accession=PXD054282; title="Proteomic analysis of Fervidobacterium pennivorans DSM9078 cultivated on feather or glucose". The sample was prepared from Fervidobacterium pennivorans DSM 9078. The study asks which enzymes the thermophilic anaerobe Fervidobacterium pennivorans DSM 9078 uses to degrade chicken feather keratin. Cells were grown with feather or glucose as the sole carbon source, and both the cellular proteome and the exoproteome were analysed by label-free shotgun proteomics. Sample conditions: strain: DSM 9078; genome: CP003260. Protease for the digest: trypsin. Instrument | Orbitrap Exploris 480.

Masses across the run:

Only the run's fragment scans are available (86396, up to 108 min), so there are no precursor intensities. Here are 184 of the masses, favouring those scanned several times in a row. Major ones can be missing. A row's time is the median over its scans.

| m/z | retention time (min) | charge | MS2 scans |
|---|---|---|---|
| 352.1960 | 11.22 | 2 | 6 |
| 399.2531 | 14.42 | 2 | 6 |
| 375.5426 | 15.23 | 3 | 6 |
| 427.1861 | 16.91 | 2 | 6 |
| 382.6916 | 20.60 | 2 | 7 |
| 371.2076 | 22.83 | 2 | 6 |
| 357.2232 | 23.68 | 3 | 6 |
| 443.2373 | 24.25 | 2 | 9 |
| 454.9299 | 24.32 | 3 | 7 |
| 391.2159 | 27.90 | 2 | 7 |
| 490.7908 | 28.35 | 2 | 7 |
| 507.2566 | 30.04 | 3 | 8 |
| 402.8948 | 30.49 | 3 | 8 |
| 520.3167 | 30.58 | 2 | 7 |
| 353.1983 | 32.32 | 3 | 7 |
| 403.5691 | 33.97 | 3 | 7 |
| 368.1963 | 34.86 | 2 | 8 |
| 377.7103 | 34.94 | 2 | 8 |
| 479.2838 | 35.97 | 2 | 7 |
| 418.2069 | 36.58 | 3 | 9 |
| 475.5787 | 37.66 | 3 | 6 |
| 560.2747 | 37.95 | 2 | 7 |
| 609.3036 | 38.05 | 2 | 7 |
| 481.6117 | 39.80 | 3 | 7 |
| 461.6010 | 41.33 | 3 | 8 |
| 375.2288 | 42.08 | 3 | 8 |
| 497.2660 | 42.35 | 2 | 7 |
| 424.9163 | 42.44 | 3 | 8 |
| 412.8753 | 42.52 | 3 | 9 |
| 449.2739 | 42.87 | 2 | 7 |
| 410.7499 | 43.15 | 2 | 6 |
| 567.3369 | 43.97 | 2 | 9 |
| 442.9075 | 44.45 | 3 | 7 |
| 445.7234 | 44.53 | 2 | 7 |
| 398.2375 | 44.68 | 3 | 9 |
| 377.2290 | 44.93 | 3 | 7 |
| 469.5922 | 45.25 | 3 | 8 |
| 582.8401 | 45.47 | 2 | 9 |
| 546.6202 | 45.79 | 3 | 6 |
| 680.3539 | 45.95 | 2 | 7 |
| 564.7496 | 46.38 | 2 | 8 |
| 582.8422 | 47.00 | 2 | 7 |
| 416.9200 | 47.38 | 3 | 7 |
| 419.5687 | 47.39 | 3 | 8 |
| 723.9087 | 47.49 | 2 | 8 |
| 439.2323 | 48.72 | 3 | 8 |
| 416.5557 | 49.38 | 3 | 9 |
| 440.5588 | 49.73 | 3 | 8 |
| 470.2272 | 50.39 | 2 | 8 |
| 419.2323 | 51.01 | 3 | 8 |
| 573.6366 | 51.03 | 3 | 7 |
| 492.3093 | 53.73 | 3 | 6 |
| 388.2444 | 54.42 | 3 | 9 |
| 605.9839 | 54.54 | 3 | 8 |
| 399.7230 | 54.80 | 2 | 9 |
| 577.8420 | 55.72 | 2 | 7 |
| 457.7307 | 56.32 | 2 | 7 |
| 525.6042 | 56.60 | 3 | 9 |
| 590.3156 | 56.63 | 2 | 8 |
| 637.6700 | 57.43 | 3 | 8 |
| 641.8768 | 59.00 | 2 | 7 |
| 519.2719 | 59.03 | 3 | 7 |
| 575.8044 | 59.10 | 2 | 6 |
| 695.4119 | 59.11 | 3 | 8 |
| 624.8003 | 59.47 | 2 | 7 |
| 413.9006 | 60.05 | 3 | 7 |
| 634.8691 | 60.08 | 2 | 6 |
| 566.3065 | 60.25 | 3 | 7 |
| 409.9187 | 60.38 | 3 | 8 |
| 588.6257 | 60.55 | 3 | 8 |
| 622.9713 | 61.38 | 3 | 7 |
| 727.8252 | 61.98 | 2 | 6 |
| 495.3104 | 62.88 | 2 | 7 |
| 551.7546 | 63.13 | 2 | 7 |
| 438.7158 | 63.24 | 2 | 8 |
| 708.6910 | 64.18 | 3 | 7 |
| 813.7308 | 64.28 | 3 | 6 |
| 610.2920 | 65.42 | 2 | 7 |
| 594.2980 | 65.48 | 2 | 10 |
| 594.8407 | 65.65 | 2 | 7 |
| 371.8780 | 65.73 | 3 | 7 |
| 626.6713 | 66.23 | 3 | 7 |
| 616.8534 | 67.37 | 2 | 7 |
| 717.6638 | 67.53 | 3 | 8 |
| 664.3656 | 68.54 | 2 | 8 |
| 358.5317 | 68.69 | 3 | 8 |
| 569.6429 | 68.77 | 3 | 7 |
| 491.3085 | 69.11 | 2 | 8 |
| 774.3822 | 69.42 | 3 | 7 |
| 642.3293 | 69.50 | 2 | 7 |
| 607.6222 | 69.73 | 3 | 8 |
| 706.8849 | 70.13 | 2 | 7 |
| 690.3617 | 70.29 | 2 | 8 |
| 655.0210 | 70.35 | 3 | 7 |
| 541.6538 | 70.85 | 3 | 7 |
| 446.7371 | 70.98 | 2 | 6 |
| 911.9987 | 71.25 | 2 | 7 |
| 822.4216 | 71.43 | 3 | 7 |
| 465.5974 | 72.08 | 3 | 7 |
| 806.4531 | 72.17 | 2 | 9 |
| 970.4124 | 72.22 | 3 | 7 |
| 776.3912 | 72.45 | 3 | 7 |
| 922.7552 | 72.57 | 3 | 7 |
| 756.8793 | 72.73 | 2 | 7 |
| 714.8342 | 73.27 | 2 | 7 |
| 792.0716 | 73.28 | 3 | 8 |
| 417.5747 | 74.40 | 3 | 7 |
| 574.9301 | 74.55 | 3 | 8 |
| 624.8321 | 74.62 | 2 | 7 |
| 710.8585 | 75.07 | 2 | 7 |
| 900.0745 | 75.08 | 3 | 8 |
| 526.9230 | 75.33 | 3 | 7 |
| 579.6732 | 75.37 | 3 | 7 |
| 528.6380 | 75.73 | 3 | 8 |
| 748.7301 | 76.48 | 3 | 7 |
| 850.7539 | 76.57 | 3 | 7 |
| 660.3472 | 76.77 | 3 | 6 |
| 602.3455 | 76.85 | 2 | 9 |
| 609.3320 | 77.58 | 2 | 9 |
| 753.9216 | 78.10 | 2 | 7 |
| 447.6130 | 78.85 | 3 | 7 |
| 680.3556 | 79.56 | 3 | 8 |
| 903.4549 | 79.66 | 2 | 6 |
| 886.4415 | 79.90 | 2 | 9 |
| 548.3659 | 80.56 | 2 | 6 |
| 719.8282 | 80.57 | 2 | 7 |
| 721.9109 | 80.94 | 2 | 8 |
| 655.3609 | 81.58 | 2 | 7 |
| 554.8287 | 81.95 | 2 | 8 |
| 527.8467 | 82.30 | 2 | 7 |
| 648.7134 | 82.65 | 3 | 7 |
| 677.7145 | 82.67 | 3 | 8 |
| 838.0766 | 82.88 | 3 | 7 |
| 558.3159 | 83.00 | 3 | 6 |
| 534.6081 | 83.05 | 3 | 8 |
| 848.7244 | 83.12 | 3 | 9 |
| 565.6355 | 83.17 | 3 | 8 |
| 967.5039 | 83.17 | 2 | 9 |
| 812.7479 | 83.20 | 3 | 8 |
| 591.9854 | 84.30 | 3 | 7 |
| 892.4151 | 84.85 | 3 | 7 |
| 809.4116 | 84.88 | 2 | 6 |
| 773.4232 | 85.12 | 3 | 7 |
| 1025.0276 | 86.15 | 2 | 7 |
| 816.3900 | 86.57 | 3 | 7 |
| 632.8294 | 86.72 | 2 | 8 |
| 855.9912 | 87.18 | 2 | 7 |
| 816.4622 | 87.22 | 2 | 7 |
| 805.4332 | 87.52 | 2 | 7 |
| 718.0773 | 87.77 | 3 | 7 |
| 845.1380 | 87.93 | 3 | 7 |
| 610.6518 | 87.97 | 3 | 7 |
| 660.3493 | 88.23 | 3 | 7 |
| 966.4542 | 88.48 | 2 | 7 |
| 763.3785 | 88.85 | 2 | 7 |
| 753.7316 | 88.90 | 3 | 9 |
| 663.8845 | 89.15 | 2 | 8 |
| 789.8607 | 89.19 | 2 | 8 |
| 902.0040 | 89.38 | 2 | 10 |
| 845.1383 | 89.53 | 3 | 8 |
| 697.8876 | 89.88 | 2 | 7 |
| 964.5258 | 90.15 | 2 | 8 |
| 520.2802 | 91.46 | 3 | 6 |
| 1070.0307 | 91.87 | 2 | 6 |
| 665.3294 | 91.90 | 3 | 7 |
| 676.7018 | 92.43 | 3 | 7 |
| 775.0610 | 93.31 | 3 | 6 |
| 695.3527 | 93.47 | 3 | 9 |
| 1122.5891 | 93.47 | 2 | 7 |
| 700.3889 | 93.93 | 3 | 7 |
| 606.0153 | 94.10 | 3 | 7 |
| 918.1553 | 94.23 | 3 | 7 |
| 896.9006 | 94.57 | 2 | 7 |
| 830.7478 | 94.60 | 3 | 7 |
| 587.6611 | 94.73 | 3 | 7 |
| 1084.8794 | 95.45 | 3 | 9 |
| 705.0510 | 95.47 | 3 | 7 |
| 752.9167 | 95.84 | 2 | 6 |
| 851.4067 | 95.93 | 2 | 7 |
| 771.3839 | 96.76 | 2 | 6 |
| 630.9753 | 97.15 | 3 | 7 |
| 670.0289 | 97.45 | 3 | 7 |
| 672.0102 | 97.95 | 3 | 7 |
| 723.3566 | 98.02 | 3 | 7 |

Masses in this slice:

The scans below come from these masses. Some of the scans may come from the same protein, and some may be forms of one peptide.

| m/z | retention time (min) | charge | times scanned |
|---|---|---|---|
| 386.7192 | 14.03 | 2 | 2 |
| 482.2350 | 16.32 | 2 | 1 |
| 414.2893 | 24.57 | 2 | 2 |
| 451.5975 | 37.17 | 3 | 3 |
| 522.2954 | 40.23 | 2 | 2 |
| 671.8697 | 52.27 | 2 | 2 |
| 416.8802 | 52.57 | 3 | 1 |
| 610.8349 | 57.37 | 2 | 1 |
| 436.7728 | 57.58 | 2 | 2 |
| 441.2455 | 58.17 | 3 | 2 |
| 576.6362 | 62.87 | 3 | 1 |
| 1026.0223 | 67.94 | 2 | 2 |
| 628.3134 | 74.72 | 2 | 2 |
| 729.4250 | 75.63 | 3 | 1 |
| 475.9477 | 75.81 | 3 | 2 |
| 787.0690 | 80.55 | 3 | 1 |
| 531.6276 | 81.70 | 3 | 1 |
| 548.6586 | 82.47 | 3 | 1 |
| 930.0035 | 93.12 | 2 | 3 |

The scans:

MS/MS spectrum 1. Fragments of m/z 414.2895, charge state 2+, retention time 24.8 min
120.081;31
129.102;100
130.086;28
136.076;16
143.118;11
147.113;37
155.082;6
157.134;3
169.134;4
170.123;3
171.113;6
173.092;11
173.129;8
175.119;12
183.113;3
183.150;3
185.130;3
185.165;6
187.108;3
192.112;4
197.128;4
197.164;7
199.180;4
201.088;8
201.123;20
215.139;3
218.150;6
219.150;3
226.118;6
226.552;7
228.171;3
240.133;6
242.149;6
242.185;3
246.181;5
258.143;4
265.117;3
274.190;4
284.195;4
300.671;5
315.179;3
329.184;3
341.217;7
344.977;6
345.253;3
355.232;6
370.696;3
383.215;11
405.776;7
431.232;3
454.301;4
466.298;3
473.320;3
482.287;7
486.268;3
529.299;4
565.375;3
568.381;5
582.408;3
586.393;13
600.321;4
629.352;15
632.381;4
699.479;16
Leading candidate: KLLQVVK
Confidence: likely, 80%
Fragment matches: 147.113 [y1], 246.181 [y2], 345.253 [y3], 586.393 [y5], 699.479 [y6], 242.185 [b2], 582.408 [b5], 129.102 [y1-H2O], 130.086 [y1-NH3], 228.171 [y2-H2O], 466.298 [b4-NH3], 565.375 [b5-NH3], 405.776 [prec-NH3++], 341.217 [int(LQV)], 355.232 [int(LLQ)], 454.301 [int(LLQV)]

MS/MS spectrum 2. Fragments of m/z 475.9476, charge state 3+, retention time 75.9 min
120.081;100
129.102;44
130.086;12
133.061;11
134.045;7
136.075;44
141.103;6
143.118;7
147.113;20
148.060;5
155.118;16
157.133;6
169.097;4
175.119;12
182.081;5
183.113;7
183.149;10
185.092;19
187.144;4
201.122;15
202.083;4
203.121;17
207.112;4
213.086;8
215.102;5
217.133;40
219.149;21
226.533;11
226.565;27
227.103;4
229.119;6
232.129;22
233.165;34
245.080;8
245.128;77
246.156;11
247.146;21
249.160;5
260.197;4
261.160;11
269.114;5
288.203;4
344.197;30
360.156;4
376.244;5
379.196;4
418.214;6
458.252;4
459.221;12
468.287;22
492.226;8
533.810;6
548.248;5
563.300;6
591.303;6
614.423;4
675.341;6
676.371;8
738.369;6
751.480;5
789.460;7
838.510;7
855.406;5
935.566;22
Leading candidate: LFVMPSHLQLLK
Confidence: confident, 99%
Fragment matches: 147.113 [y1], 260.197 [y2], 187.144 [y3++], 614.423 [y5], 751.480 [y6], 376.244 [y6++], 838.510 [y7], 935.566 [y8], 468.287 [y8++], 533.810 [y9++], 261.160 [b2], 129.102 [y1-H2O], 130.086 [y1-NH3], 233.165 [a2], 120.081 [immonium F]

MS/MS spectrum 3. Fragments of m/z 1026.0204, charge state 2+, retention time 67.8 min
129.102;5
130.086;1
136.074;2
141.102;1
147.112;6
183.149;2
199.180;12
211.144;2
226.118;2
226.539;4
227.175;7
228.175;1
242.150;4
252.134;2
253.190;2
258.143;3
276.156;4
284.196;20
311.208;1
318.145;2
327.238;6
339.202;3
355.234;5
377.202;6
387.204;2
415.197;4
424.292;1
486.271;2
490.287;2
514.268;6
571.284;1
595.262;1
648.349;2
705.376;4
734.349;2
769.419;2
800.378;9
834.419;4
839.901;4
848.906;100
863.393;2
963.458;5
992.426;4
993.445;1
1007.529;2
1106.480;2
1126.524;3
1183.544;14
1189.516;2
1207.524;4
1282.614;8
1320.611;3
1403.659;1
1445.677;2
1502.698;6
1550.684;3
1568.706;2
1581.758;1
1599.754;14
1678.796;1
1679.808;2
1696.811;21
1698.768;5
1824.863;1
Leading candidate: LIGAPPGYVGYEEGGTLTEK
Confidence: confident, 99%
Fragment matches: 147.112 [y1], 276.156 [y2], 377.202 [y3], 490.287 [y4], 648.349 [y6], 705.376 [y7], 834.419 [y8], 963.458 [y9], 1126.524 [y10], 1183.544 [y11], 1282.614 [y12], 1445.677 [y13], 1502.698 [y14], 1599.754 [y15], 800.378 [y15++], 1696.811 [y16], 848.906 [y16++], 1824.863 [y18], 227.175 [b2], 284.196 [b3], 355.234 [b4], 769.419 [b8], 129.102 [y1-H2O], 130.086 [y1-NH3], 258.143 [y2-H2O], 1678.796 [y16-H2O], 839.901 [y16-H2O++], 199.180 [a2], 327.238 [a4], 226.118 [int(GAP)], 242.150 [int(IGA)], 252.134 [int(PPG)], 318.145 [int(PGY)], 339.202 [int(IGAP)], 415.197 [int(PPGY)], 514.268 [int(PPGYV)], 571.284 [int(PPGYVG)], 136.074 [immonium Y], 1679.808 [y16-H2O 13C]

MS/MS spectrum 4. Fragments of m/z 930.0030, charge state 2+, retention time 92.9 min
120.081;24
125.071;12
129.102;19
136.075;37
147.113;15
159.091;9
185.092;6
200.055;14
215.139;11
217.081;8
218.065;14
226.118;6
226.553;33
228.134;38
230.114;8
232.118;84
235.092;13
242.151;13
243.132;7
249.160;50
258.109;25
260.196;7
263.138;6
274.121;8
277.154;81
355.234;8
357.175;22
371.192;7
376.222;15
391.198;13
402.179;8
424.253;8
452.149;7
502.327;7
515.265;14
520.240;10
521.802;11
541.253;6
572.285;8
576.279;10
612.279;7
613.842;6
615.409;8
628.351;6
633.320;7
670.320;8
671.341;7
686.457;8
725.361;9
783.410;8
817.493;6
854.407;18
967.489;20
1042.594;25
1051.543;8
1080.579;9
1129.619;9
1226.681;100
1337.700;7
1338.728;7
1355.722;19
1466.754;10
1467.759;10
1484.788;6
Leading candidate: IYVQEPSPQMALEILK
Confidence: confident, 99%
Fragment matches: 147.113 [y1], 260.196 [y2], 502.327 [y4], 615.409 [y5], 686.457 [y6], 817.493 [y7], 1042.594 [y9], 521.802 [y9++], 1129.619 [y10], 1226.681 [y11], 613.842 [y11++], 1355.722 [y12], 277.154 [b2], 376.222 [b3], 633.320 [b5], 129.102 [y1-H2O], 1337.700 [y12-H2O], 1466.754 [y13-NH3], 783.410 [y14-NH3++], 249.160 [a2], 185.092 [int(PS)], 215.139 [int(LE-CO)], 226.118 [int(PQ)], 228.134 [int(VQ)], 230.114 [int(QE-CO)], 243.132 [int(LE)], 258.109 [int(QE)], 263.138 [int(YV)], 357.175 [int(VQE)], 391.198 [int(YVQ)], 520.240 [int(YVQE)], 612.279 [int(PSPQMA)], 670.320 [int(PQMALE)], 136.075 [immonium Y], 1467.759 [y13-NH3 13C]

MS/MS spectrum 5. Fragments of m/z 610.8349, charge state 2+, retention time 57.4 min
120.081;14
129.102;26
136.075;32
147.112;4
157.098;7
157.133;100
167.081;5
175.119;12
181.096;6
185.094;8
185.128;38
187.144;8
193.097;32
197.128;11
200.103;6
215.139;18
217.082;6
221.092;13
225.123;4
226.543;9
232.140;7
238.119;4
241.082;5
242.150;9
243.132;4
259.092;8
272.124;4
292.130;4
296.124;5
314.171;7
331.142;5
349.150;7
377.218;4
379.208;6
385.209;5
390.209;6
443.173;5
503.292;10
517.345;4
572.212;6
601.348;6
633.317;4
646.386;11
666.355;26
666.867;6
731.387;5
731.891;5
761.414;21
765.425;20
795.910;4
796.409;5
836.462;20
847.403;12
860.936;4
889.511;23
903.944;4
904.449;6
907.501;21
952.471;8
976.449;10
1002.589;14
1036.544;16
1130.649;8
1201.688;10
Leading candidate: ALEAAVYLSQR
Confidence: confident, 99%
Fragment matches: 175.119 [y1], 390.209 [y3], 503.292 [y4], 666.355 [y5], 765.425 [y6], 836.462 [y7], 907.501 [y8], 1036.544 [y9], 185.128 [b2], 314.171 [b3], 385.209 [b4], 157.133 [a2], 215.139 [int(LE-CO)], 225.123 [int(LE-H2O)], 242.150 [int(AAV)], 243.132 [int(LE)], 272.124 [int(EAA)], 136.075 [immonium Y]

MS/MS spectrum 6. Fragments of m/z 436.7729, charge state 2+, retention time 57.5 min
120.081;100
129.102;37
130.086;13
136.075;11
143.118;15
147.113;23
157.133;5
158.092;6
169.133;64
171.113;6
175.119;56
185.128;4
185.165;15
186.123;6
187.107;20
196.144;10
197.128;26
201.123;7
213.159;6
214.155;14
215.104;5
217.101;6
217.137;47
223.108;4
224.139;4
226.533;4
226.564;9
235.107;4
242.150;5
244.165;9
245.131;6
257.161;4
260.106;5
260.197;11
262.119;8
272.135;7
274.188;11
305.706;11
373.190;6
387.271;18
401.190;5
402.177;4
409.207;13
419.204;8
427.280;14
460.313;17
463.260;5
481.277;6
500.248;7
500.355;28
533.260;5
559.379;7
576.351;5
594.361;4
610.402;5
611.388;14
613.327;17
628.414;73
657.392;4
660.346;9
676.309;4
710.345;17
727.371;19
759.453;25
Leading candidate: LMQILVR
Confidence: probable, 95%
Fragment matches: 175.119 [y1], 274.188 [y2], 387.271 [y3], 500.355 [y4], 628.414 [y5], 759.453 [y6], 245.131 [b2], 373.190 [b3], 158.092 [y1-NH3], 257.161 [y2-NH3], 611.388 [y5-NH3], 217.137 [a2]

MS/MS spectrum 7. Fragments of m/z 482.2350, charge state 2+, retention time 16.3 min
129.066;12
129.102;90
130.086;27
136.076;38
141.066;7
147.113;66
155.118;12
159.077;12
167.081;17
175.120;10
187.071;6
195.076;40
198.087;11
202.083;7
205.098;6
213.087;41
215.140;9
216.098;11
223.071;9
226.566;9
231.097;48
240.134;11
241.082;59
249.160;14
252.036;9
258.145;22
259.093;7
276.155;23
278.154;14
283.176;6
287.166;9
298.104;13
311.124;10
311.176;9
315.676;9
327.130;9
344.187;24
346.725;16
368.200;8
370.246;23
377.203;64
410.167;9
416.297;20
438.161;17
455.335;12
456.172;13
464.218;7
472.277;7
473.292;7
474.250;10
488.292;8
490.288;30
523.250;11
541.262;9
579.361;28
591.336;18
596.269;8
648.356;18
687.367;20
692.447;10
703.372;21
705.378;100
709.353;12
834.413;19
Against scan 3, this peptide measures about 1087.57 Da lighter. The peaks in common include that scan's y1, y2, y3, y4, y6, y7 and y8.
Leading candidate: EEGGTLTEK
Confidence: confident, 99%
Fragment matches: 147.113 [y1], 276.155 [y2], 377.203 [y3], 490.288 [y4], 591.336 [y5], 648.356 [y6], 705.378 [y7], 834.413 [y8], 259.093 [b2], 129.102 [y1-H2O], 130.086 [y1-NH3], 258.145 [y2-H2O], 472.277 [y4-H2O], 287.166 [y5-H2O++], 315.676 [y6-H2O++], 687.367 [y7-H2O], 344.187 [y7-H2O++], 241.082 [b2-H2O], 298.104 [b3-H2O], 456.172 [b5-H2O], 231.097 [a2], 141.066 [int(GT-H2O)], 159.077 [int(GT)], 187.071 [int(EG)], 198.087 [int(GGT-H2O)], 215.140 [int(TL)], 216.098 [int(GGT)]

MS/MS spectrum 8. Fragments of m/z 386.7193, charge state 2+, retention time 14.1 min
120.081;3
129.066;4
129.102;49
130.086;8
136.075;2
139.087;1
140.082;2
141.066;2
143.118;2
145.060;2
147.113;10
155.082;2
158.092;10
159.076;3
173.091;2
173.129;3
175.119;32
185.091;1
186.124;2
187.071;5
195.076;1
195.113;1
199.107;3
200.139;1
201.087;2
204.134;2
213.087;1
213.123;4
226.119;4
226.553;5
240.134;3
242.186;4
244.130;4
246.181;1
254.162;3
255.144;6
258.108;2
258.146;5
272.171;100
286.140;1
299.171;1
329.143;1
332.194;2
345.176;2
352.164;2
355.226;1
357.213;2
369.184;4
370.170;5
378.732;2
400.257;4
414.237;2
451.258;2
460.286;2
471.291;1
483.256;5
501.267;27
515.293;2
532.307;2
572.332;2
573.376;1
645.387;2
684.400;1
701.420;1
Leading candidate: no reliable match

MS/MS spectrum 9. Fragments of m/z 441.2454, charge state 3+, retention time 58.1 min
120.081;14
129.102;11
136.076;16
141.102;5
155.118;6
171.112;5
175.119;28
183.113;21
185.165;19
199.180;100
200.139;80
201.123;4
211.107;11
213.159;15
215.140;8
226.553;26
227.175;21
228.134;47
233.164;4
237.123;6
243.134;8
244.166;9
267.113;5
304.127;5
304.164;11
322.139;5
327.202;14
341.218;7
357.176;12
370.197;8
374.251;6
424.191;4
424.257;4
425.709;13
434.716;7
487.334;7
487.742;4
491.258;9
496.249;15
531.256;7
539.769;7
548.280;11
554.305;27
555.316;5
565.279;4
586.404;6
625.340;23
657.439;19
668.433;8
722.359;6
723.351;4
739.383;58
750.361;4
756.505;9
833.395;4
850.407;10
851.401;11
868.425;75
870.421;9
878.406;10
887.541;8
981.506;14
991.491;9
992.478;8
Leading candidate: LLNLENALHER
Confidence: confident, 99%
Fragment matches: 175.119 [y1], 304.164 [y2], 554.305 [y4], 625.340 [y5], 739.383 [y6], 370.197 [y6++], 868.425 [y7], 434.716 [y7++], 981.506 [y8], 491.258 [y8++], 548.280 [y9++], 227.175 [b2], 341.218 [b3], 424.191 [y3-NH3], 722.359 [y6-NH3], 850.407 [y7-H2O], 851.401 [y7-NH3], 425.709 [y7-H2O++], 539.769 [y9-NH3++], 199.180 [a2], 200.139 [int(LN-CO)], 215.140 [int(LE-CO)], 228.134 [int(LN)], 243.134 [int(LE)], 357.176 [int(NLE)]
Further peaks fit a co-eluting peptide: IGTYMVAVLAKR/3 at m/z 441.26, with 171.112 [b2], 374.251 [y3], 487.334 [y4], 586.404 [y5], 657.439 [y6], 756.505 [y7]

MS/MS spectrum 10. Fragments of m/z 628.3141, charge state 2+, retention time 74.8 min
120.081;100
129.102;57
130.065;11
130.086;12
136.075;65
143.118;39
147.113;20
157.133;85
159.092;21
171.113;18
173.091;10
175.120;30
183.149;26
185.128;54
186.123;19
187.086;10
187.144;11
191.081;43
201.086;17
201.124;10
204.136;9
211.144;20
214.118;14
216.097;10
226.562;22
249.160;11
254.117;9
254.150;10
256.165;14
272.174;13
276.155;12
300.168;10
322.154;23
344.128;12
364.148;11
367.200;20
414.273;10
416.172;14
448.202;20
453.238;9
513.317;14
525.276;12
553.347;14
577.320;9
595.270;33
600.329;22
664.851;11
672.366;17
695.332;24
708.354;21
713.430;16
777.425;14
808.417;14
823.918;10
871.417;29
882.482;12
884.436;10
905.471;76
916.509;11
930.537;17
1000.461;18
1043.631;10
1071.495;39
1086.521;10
Leading candidate: ALAEYLFGDEK
Confidence: confident, 99%
Fragment matches: 147.113 [y1], 276.155 [y2], 448.202 [y4], 595.270 [y5], 708.354 [y6], 871.417 [y7], 1000.461 [y8], 1071.495 [y9], 185.128 [b2], 256.165 [b3], 808.417 [b7], 129.102 [y1-H2O], 130.086 [y1-NH3], 367.200 [b4-H2O], 157.133 [a2], 364.148 [int(AEY)], 120.081 [immonium F], 136.075 [immonium Y]

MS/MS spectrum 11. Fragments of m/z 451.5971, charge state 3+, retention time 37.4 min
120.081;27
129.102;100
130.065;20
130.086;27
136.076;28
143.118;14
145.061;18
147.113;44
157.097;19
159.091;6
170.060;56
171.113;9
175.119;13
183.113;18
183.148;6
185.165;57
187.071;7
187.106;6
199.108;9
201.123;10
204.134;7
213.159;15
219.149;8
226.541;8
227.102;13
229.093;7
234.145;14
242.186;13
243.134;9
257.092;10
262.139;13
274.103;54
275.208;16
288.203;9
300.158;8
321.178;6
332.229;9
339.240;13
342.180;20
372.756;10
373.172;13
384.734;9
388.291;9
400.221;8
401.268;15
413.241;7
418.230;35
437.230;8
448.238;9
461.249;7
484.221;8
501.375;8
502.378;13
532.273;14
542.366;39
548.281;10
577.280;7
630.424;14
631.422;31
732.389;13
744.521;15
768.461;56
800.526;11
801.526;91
Leading candidate: IVSGEVPEPLKGK
Confidence: confident, 99%
Fragment matches: 147.113 [y1], 204.134 [y2], 332.229 [y3], 542.366 [y5], 768.461 [y7], 384.734 [y7++], 213.159 [b2], 129.102 [y1-H2O], 130.086 [y1-NH3], 187.106 [y2-NH3], 185.165 [a2], 274.103 [int(SGE)], 339.240 [int(PLK)], 373.172 [int(VSGE)]

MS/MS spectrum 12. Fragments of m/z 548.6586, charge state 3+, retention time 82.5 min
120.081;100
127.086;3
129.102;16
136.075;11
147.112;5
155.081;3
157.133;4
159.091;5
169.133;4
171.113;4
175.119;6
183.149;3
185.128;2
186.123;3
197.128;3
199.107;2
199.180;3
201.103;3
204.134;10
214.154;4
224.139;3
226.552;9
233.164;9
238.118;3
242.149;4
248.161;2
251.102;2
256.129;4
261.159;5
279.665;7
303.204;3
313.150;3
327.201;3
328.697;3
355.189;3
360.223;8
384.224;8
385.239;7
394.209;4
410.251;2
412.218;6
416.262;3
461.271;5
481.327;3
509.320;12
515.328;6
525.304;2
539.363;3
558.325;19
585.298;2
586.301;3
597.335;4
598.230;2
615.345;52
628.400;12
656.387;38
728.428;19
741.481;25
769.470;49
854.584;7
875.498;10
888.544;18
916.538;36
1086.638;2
Leading candidate: RPVGVFLFLGPTGVGK
Confidence: confident, 99%
Fragment matches: 147.112 [y1], 204.134 [y2], 303.204 [y3], 360.223 [y4], 461.271 [y5], 558.325 [y6], 279.665 [y6++], 615.345 [y7], 728.428 [y8], 875.498 [y9], 410.251 [b4], 509.320 [b5], 656.387 [b6], 328.697 [b6++], 769.470 [b7], 385.239 [b7++], 916.538 [b8], 1086.638 [b10], 129.102 [y1-H2O], 186.123 [y2-H2O], 597.335 [y7-H2O], 481.327 [a5], 741.481 [a7], 888.544 [a8], 127.086 [int(GP-CO)], 155.081 [int(GP)], 169.133 [int(PV-CO)], 171.113 [int(LG)], 197.128 [int(PV)], 199.107 [int(PT)], 233.164 [int(FL-CO)], 238.118 [int(GPT-H2O)], 256.129 [int(GPT)], 261.159 [int(FL)], 313.150 [int(GPTG)], 412.218 [int(PTGVG)], 120.081 [immonium F]

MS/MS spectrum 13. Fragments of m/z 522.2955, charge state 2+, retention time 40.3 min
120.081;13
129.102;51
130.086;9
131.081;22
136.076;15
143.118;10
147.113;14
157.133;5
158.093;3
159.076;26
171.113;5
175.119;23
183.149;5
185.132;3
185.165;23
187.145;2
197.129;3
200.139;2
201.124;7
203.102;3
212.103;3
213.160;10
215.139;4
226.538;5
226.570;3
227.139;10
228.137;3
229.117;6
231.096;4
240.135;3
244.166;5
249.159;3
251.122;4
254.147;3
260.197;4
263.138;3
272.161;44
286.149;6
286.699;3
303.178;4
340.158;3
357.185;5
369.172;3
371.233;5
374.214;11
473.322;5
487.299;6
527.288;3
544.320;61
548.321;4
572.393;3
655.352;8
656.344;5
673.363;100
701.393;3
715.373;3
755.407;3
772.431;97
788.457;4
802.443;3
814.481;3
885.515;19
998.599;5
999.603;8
Leading candidate: SAIVEGLAQR
Confidence: confident, 99%
Fragment matches: 175.119 [y1], 303.178 [y2], 374.214 [y3], 487.299 [y4], 544.320 [y5], 673.363 [y6], 772.431 [y7], 885.515 [y8], 159.076 [b2], 272.161 [b3], 371.233 [b4], 158.093 [y1-NH3], 286.149 [y2-NH3], 357.185 [y3-NH3], 527.288 [y5-NH3], 655.352 [y6-H2O], 755.407 [y7-NH3], 254.147 [b3-H2O], 131.081 [a2], 244.166 [a3], 143.118 [int(GL-CO)], 171.113 [int(GL)], 185.165 [int(IV-CO)], 201.124 [int(VE-CO)], 213.160 [int(IV)], 229.117 [int(VE)]

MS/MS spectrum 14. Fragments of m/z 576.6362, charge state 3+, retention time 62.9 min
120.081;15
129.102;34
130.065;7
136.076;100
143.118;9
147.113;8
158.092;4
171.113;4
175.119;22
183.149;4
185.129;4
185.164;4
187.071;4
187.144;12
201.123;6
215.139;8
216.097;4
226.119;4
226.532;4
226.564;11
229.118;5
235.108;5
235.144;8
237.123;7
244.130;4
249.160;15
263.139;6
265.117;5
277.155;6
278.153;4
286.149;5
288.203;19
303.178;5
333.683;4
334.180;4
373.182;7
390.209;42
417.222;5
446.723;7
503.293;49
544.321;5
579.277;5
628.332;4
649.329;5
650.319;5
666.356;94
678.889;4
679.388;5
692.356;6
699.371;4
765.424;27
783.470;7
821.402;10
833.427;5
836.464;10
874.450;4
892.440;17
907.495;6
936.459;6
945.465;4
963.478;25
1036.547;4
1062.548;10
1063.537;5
Against scan 5, this peptide measures about 507.23 Da heavier. The peaks in common include that scan's y1, y3, y4, y5, y6, y7, y8 and y9. Moved by the same mass: that scan's b2 to 692.356 (b6 here), b3 to 821.402 (b7 here), b4 to 892.440 (b8 here).
Leading candidate: YTDKALEAAVYLSQR
Confidence: confident, 99%
Fragment matches: 175.119 [y1], 303.178 [y2], 390.209 [y3], 503.293 [y4], 666.356 [y5], 333.683 [y5++], 765.424 [y6], 836.464 [y7], 907.495 [y8], 1036.547 [y9], 265.117 [b2], 579.277 [b5], 692.356 [b6], 821.402 [b7], 892.440 [b8], 446.723 [b8++], 963.478 [b9], 1062.548 [b10], 158.092 [y1-NH3], 286.149 [y2-NH3], 373.182 [y3-NH3], 649.329 [y5-NH3], 945.465 [b9-H2O], 237.123 [a2], 143.118 [int(AV-CO)], 171.113 [int(AV)], 185.129 [int(AL)], 201.123 [int(LS)], 216.097 [int(SQ)], 235.144 [int(VY-CO)], 244.130 [int(DK)], 249.160 [int(YL-CO)], 263.139 [int(VY)], 277.155 [int(YL)], 136.076 [immonium Y]

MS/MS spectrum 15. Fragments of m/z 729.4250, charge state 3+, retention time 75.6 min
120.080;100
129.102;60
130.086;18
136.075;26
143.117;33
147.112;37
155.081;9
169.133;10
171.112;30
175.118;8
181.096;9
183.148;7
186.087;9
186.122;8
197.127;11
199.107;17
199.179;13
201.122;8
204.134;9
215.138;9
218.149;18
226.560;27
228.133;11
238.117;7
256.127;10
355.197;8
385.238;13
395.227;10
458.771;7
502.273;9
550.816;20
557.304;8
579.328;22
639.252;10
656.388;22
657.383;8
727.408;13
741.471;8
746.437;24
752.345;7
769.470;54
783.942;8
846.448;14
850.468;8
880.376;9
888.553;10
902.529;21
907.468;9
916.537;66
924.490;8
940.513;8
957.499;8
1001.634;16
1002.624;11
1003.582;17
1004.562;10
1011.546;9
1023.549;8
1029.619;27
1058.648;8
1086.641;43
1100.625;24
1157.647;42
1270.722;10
Against scan 12, this peptide measures about 542.30 Da heavier. Shared peaks include scan 12's b6, b7, b7++, b8, b10 and y1. Shifted by that mass, divided by the ion's charge: that scan's y2 to 746.437 (y7 here), y4 to 902.529 (y9 here), y5 to 1003.582 (y10 here), y6 to 1100.625 (y11 here), y6++ to 550.816 (y11++ here).
Leading candidate: RPVGVFLFLGPTGVGKTELAK
Confidence: confident, 99%
Fragment matches: 147.112 [y1], 218.149 [y2], 746.437 [y7], 902.529 [y9], 1003.582 [y10], 1100.625 [y11], 550.816 [y11++], 1157.647 [y12], 579.328 [y12++], 1270.722 [y13], 656.388 [b6], 769.470 [b7], 385.238 [b7++], 916.537 [b8], 458.771 [b8++], 1029.619 [b9], 1086.641 [b10], 129.102 [y1-H2O], 130.086 [y1-NH3], 201.122 [y2-NH3], 741.471 [a7], 1058.648 [a10], 143.117 [int(LG-CO)], 155.081 [int(GP)], 169.133 [int(PV-CO)], 171.112 [int(LG)], 181.096 [int(PT-H2O)], 186.122 [int(GK)], 197.127 [int(PV)], 199.107 [int(PT)], 238.117 [int(GPT-H2O)], 256.127 [int(GPT)], 355.197 [int(PTGV)], 120.080 [immonium F]

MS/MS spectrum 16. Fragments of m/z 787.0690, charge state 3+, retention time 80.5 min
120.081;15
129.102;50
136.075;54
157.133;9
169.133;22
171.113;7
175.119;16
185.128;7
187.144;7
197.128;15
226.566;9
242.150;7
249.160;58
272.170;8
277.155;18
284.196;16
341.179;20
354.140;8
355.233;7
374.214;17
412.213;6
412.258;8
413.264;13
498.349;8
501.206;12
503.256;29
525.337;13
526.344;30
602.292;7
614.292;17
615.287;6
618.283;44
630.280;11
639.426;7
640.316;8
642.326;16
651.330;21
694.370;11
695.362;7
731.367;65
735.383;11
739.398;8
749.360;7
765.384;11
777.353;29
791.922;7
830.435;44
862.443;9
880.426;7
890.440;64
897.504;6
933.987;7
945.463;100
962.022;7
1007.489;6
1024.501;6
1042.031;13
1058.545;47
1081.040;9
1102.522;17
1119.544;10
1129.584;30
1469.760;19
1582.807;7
Leading candidate: YITDHFLPDKAIDVIDEAGAR
Confidence: confident, 99%
Fragment matches: 175.119 [y1], 374.214 [y4], 503.256 [y5], 618.283 [y6], 731.367 [y7], 830.435 [y8], 945.463 [y9], 1058.545 [y10], 1129.584 [y11], 1469.760 [y14], 735.383 [y14++], 791.922 [y15++], 933.987 [y17++], 1042.031 [y19++], 277.155 [b2], 777.353 [b6], 890.440 [b7], 1102.522 [b9], 651.330 [b11++], 765.384 [b13++], 642.326 [b11-H2O++], 249.160 [a2], 749.360 [a6], 862.443 [a7], 157.133 [int(AI-CO)], 185.128 [int(AI)], 341.179 [int(PDK)], 354.140 [int(TDH)], 501.206 [int(TDHF)], 120.081 [immonium F], 136.075 [immonium Y]

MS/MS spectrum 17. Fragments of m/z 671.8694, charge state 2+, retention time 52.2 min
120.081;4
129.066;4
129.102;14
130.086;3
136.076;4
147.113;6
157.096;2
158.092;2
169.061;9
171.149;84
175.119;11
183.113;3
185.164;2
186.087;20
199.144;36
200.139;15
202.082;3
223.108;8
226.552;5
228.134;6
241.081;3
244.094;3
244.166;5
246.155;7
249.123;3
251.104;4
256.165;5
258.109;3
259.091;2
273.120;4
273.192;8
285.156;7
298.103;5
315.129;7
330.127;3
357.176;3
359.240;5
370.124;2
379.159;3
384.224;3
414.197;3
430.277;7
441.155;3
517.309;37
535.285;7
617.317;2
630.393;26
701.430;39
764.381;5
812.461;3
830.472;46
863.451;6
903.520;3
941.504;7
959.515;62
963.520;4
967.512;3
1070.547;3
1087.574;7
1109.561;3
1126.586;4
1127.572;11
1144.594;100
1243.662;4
Leading candidate: VVGQEEAISAIAR
Confidence: confident, 99%
Fragment matches: 175.119 [y1], 246.155 [y2], 359.240 [y3], 430.277 [y4], 517.309 [y5], 630.393 [y6], 701.430 [y7], 830.472 [y8], 959.515 [y9], 1087.574 [y10], 1144.594 [y11], 1243.662 [y12], 199.144 [b2], 256.165 [b3], 384.224 [b4], 158.092 [y1-NH3], 812.461 [y8-H2O], 941.504 [y9-H2O], 1070.547 [y10-NH3], 535.285 [y10-H2O++], 1126.586 [y11-H2O], 1127.572 [y11-NH3], 171.149 [a2], 129.102 [int(VG-CO)], 157.096 [int(VG)], 186.087 [int(GQ)], 241.081 [int(EE-H2O)], 258.109 [int(QE)], 259.091 [int(EE)], 285.156 [int(VGQ)], 315.129 [int(GQE)], 330.127 [int(EEA)], 414.197 [int(VGQE)]

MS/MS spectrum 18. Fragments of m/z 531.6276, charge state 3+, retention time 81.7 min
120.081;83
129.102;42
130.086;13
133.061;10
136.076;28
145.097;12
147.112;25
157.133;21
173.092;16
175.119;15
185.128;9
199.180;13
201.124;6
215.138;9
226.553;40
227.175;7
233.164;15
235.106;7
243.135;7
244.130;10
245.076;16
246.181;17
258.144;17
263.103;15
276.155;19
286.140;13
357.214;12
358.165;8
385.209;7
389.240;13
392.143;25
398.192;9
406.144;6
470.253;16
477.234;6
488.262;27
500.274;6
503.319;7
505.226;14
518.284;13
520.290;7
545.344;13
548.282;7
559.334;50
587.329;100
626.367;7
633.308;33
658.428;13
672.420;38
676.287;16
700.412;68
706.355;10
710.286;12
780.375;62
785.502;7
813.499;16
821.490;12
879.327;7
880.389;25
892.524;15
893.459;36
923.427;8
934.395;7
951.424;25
Leading candidate: RPFSVILFDEIEK
Confidence: confident, 99%
Fragment matches: 147.112 [y1], 276.155 [y2], 389.240 [y3], 518.284 [y4], 633.308 [y5], 780.375 [y6], 893.459 [y7], 488.262 [b4], 587.329 [b5], 700.412 [b6], 813.499 [b7], 129.102 [y1-H2O], 130.086 [y1-NH3], 258.144 [y2-H2O], 500.274 [y4-H2O], 470.253 [b4-H2O], 559.334 [a5], 672.420 [a6], 785.502 [a7], 199.180 [int(IL-CO)], 215.138 [int(EI-CO)], 227.175 [int(IL)], 235.106 [int(FS)], 243.135 [int(EI)], 245.076 [int(DE)], 263.103 [int(FD)], 392.143 [int(FDE)], 505.226 [int(LFDE)], 120.081 [immonium F]

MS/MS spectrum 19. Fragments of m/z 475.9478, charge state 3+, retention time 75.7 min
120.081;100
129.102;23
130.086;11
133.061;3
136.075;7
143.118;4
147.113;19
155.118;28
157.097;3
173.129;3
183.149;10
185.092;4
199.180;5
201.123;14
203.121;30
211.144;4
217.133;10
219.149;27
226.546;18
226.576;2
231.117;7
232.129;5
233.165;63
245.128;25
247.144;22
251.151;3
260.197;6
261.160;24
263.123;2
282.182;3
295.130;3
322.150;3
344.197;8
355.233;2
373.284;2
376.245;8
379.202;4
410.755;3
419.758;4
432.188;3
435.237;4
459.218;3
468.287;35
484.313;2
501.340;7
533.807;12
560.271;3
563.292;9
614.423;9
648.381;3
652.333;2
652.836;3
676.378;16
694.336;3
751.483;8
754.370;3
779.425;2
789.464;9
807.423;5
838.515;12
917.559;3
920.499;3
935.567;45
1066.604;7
Same precursor as scan 2 and at about the same time. Shared peaks include scan 2's y2, y5, y6, y6++, y7, y8, y8++ and y9++.
Leading candidate: LFVMPSHLQLLK
Confidence: confident, 99%
Fragment matches: 147.113 [y1], 260.197 [y2], 373.284 [y3], 501.340 [y4], 614.423 [y5], 751.483 [y6], 376.245 [y6++], 838.515 [y7], 419.758 [y7++], 935.567 [y8], 468.287 [y8++], 1066.604 [y9], 533.807 [y9++], 261.160 [b2], 129.102 [y1-H2O], 130.086 [y1-NH3], 484.313 [y4-NH3], 410.755 [y7-H2O++], 917.559 [y8-H2O], 233.165 [a2], 157.097 [int(PS-CO)], 185.092 [int(PS)], 203.121 [int(VM-CO)], 219.149 [int(FV-CO)], 231.117 [int(VM)], 247.144 [int(FV)], 251.151 [int(HL)], 322.150 [int(PSH)], 355.233 [int(LQL)], 435.237 [int(PSHL)], 563.292 [int(PSHLQ)], 676.378 [int(PSHLQL)], 120.081 [immonium F]

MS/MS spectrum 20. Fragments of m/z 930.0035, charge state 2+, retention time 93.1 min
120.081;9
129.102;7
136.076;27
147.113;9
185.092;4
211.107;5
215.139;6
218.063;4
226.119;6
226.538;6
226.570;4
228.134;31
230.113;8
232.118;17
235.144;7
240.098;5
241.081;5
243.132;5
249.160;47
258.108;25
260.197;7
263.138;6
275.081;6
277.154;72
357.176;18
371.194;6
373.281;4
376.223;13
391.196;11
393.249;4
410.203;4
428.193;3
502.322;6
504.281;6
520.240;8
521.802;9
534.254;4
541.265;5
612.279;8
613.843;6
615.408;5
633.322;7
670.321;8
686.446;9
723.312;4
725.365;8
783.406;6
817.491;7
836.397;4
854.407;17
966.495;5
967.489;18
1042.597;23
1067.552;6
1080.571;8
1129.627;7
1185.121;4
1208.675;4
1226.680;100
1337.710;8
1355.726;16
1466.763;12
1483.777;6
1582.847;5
The same precursor as scan 4 and at about the same time. The peaks in common include that scan's y6, y7, y9, y9++, y10, y11, y11++ and y12.
Leading candidate: IYVQEPSPQMALEILK
Confidence: confident, 99%
Fragment matches: 147.113 [y1], 260.197 [y2], 373.281 [y3], 502.322 [y4], 615.408 [y5], 686.446 [y6], 817.491 [y7], 1042.597 [y9], 521.802 [y9++], 1129.627 [y10], 1226.680 [y11], 613.843 [y11++], 1355.726 [y12], 1483.777 [y13], 1582.847 [y14], 277.154 [b2], 376.223 [b3], 504.281 [b4], 633.322 [b5], 129.102 [y1-H2O], 1208.675 [y11-H2O], 1337.710 [y12-H2O], 1466.763 [y13-NH3], 249.160 [a2], 185.092 [int(PS)], 215.139 [int(LE-CO)], 226.119 [int(PQ)], 228.134 [int(VQ)], 230.113 [int(QE-CO)], 235.144 [int(YV-CO)], 240.098 [int(QE-H2O)], 243.132 [int(LE)], 258.108 [int(QE)], 263.138 [int(YV)], 357.176 [int(VQE)], 391.196 [int(YVQ)], 410.203 [int(PSPQ)], 428.193 [int(PQMA)], 520.240 [int(YVQE)], 612.279 [int(PSPQMA)], 670.321 [int(PQMALE)], 136.076 [immonium Y]

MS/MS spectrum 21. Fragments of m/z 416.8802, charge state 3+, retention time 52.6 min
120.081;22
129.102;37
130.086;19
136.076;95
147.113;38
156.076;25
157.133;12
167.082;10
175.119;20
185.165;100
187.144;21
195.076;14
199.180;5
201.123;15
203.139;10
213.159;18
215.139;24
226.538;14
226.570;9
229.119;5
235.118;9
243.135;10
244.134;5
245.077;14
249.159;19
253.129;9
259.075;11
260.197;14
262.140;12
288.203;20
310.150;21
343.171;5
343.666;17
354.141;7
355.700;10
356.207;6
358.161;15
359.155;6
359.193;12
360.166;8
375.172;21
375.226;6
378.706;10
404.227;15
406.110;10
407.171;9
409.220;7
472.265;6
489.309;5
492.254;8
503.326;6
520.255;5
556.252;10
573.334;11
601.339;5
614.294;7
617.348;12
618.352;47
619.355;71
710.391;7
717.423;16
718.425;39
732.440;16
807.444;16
Leading candidate: YITDHFLPDK
Confidence: confident, 99%
Fragment matches: 147.113 [y1], 262.140 [y2], 359.193 [y3], 378.706 [y6++], 129.102 [y1-H2O], 130.086 [y1-NH3], 601.339 [y5-H2O], 249.159 [a2], 354.141 [int(TDH)], 120.081 [immonium F], 136.076 [immonium Y]

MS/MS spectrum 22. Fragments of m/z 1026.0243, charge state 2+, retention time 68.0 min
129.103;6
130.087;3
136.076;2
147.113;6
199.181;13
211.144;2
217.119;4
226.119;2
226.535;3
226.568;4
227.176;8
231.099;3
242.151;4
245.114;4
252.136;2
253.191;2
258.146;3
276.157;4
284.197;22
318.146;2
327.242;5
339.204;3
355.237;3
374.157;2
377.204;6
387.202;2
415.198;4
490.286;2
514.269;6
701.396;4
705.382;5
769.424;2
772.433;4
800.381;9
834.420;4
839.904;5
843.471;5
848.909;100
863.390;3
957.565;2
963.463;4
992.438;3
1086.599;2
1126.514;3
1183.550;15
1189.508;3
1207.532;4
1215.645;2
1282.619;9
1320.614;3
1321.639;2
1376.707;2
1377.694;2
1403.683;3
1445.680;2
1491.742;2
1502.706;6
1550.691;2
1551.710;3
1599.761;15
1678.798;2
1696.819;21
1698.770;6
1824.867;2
Same precursor as scan 3 and at about the same time. Shared peaks include scan 3's y12, y13, y14, y15, y15++, y16, y16++ and y18.
Leading candidate: LIGAPPGYVGYEEGGTLTEK
Confidence: confident, 99%
Fragment matches: 147.113 [y1], 276.157 [y2], 377.204 [y3], 490.286 [y4], 705.382 [y7], 834.420 [y8], 963.463 [y9], 1183.550 [y11], 1282.619 [y12], 1445.680 [y13], 1502.706 [y14], 1599.761 [y15], 800.381 [y15++], 1696.819 [y16], 848.909 [y16++], 1824.867 [y18], 227.176 [b2], 284.197 [b3], 355.237 [b4], 769.424 [b8], 1403.683 [b14], 129.103 [y1-H2O], 130.087 [y1-NH3], 258.146 [y2-H2O], 1678.798 [y16-H2O], 839.904 [y16-H2O++], 199.181 [a2], 327.242 [a4], 226.119 [int(GAP)], 231.099 [int(TE)], 242.151 [int(IGA)], 252.136 [int(PPG)], 318.146 [int(PGY)], 339.204 [int(IGAP)], 415.198 [int(PPGY)], 514.269 [int(PPGYV)], 136.076 [immonium Y]

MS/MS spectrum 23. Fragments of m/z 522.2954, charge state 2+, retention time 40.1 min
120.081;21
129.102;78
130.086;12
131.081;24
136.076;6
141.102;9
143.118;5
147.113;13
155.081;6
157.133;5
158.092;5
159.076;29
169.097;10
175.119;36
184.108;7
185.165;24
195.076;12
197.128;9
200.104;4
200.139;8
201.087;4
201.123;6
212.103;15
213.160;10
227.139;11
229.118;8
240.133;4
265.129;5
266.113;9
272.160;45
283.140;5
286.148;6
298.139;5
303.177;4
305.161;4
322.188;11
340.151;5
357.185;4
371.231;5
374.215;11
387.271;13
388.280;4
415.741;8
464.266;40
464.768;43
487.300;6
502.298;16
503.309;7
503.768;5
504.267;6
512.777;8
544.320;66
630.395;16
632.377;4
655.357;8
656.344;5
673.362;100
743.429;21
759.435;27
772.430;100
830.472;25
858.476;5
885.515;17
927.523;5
Same precursor as scan 13 and at about the same time. The peaks in common include that scan's y1, y2, y3, y4, y5, y6, y7 and y8.
Leading candidate: SAIVEGLAQR
Confidence: confident, 99%
Fragment matches: 175.119 [y1], 303.177 [y2], 374.215 [y3], 487.300 [y4], 544.320 [y5], 673.362 [y6], 772.430 [y7], 885.515 [y8], 159.076 [b2], 272.160 [b3], 371.231 [b4], 158.092 [y1-NH3], 286.148 [y2-NH3], 357.185 [y3-NH3], 655.357 [y6-H2O], 131.081 [a2], 185.165 [int(IV-CO)], 200.104 [int(AQ)], 201.123 [int(VE-CO)], 213.160 [int(IV)], 229.118 [int(VE)]

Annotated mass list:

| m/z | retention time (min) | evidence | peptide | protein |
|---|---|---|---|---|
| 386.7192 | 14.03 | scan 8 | unknown | - |
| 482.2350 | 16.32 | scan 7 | EEGGTLTEK | ATPase with chaperone activity, ATP-binding subunit (H9UAM1) |
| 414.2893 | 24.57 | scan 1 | KLLQVVK (uncertain) | ATPase with chaperone activity, ATP-binding subunit (H9UAM1), if the peptide is right |
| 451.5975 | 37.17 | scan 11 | IVSGEVPEPLKGK | ATPase with chaperone activity, ATP-binding subunit (H9UAM1) |
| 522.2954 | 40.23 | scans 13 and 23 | SAIVEGLAQR | ATPase with chaperone activity, ATP-binding subunit (H9UAM1) |
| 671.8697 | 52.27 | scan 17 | VVGQEEAISAIAR | ATPase with chaperone activity, ATP-binding subunit (H9UAM1) |
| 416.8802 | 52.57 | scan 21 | YITDHFLPDK | ATPase with chaperone activity, ATP-binding subunit (H9UAM1) |
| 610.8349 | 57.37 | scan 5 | ALEAAVYLSQR | ATPase with chaperone activity, ATP-binding subunit (H9UAM1) |
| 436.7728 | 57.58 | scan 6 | LMQILVR | ATPase with chaperone activity, ATP-binding subunit (H9UAM1) |
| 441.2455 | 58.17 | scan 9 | LLNLENALHER | ATPase with chaperone activity, ATP-binding subunit (H9UAM1) |
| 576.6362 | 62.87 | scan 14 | YTDKALEAAVYLSQR | ATPase with chaperone activity, ATP-binding subunit (H9UAM1) |
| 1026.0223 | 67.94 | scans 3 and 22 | LIGAPPGYVGYEEGGTLTEK | ATPase with chaperone activity, ATP-binding subunit (H9UAM1) |
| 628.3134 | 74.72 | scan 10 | ALAEYLFGDEK | ATPase with chaperone activity, ATP-binding subunit (H9UAM1) |
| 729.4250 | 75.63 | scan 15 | RPVGVFLFLGPTGVGKTELAK | ATPase with chaperone activity, ATP-binding subunit (H9UAM1) |
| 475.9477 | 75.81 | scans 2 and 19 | LFVMPSHLQLLK | ATPase with chaperone activity, ATP-binding subunit (H9UAM1) |
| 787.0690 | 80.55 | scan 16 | YITDHFLPDKAIDVIDEAGAR | ATPase with chaperone activity, ATP-binding subunit (H9UAM1) |
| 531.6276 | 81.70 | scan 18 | RPFSVILFDEIEK | ATPase with chaperone activity, ATP-binding subunit (H9UAM1) |
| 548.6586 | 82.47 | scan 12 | RPVGVFLFLGPTGVGK | ATPase with chaperone activity, ATP-binding subunit (H9UAM1) |
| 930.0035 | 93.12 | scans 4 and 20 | IYVQEPSPQMALEILK | ATPase with chaperone activity, ATP-binding subunit (H9UAM1) |

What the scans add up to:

- Scans 2, 3, 4, 5, 6, 7, 9, 10, 11, 12, 13, 14, 15, 16, 17, 18, 19, 20, 21, 22 and 23: 17 peptides of ATPase with chaperone activity, ATP-binding subunit (Ferpe_0424, H9UAM1). These scans cover residues 199-205, 222-244, 344-359, 373-408, 413-424, 506-529, 543-574, 593-612 and 616-628 of its 828 residues. Scan 1 may belong here too.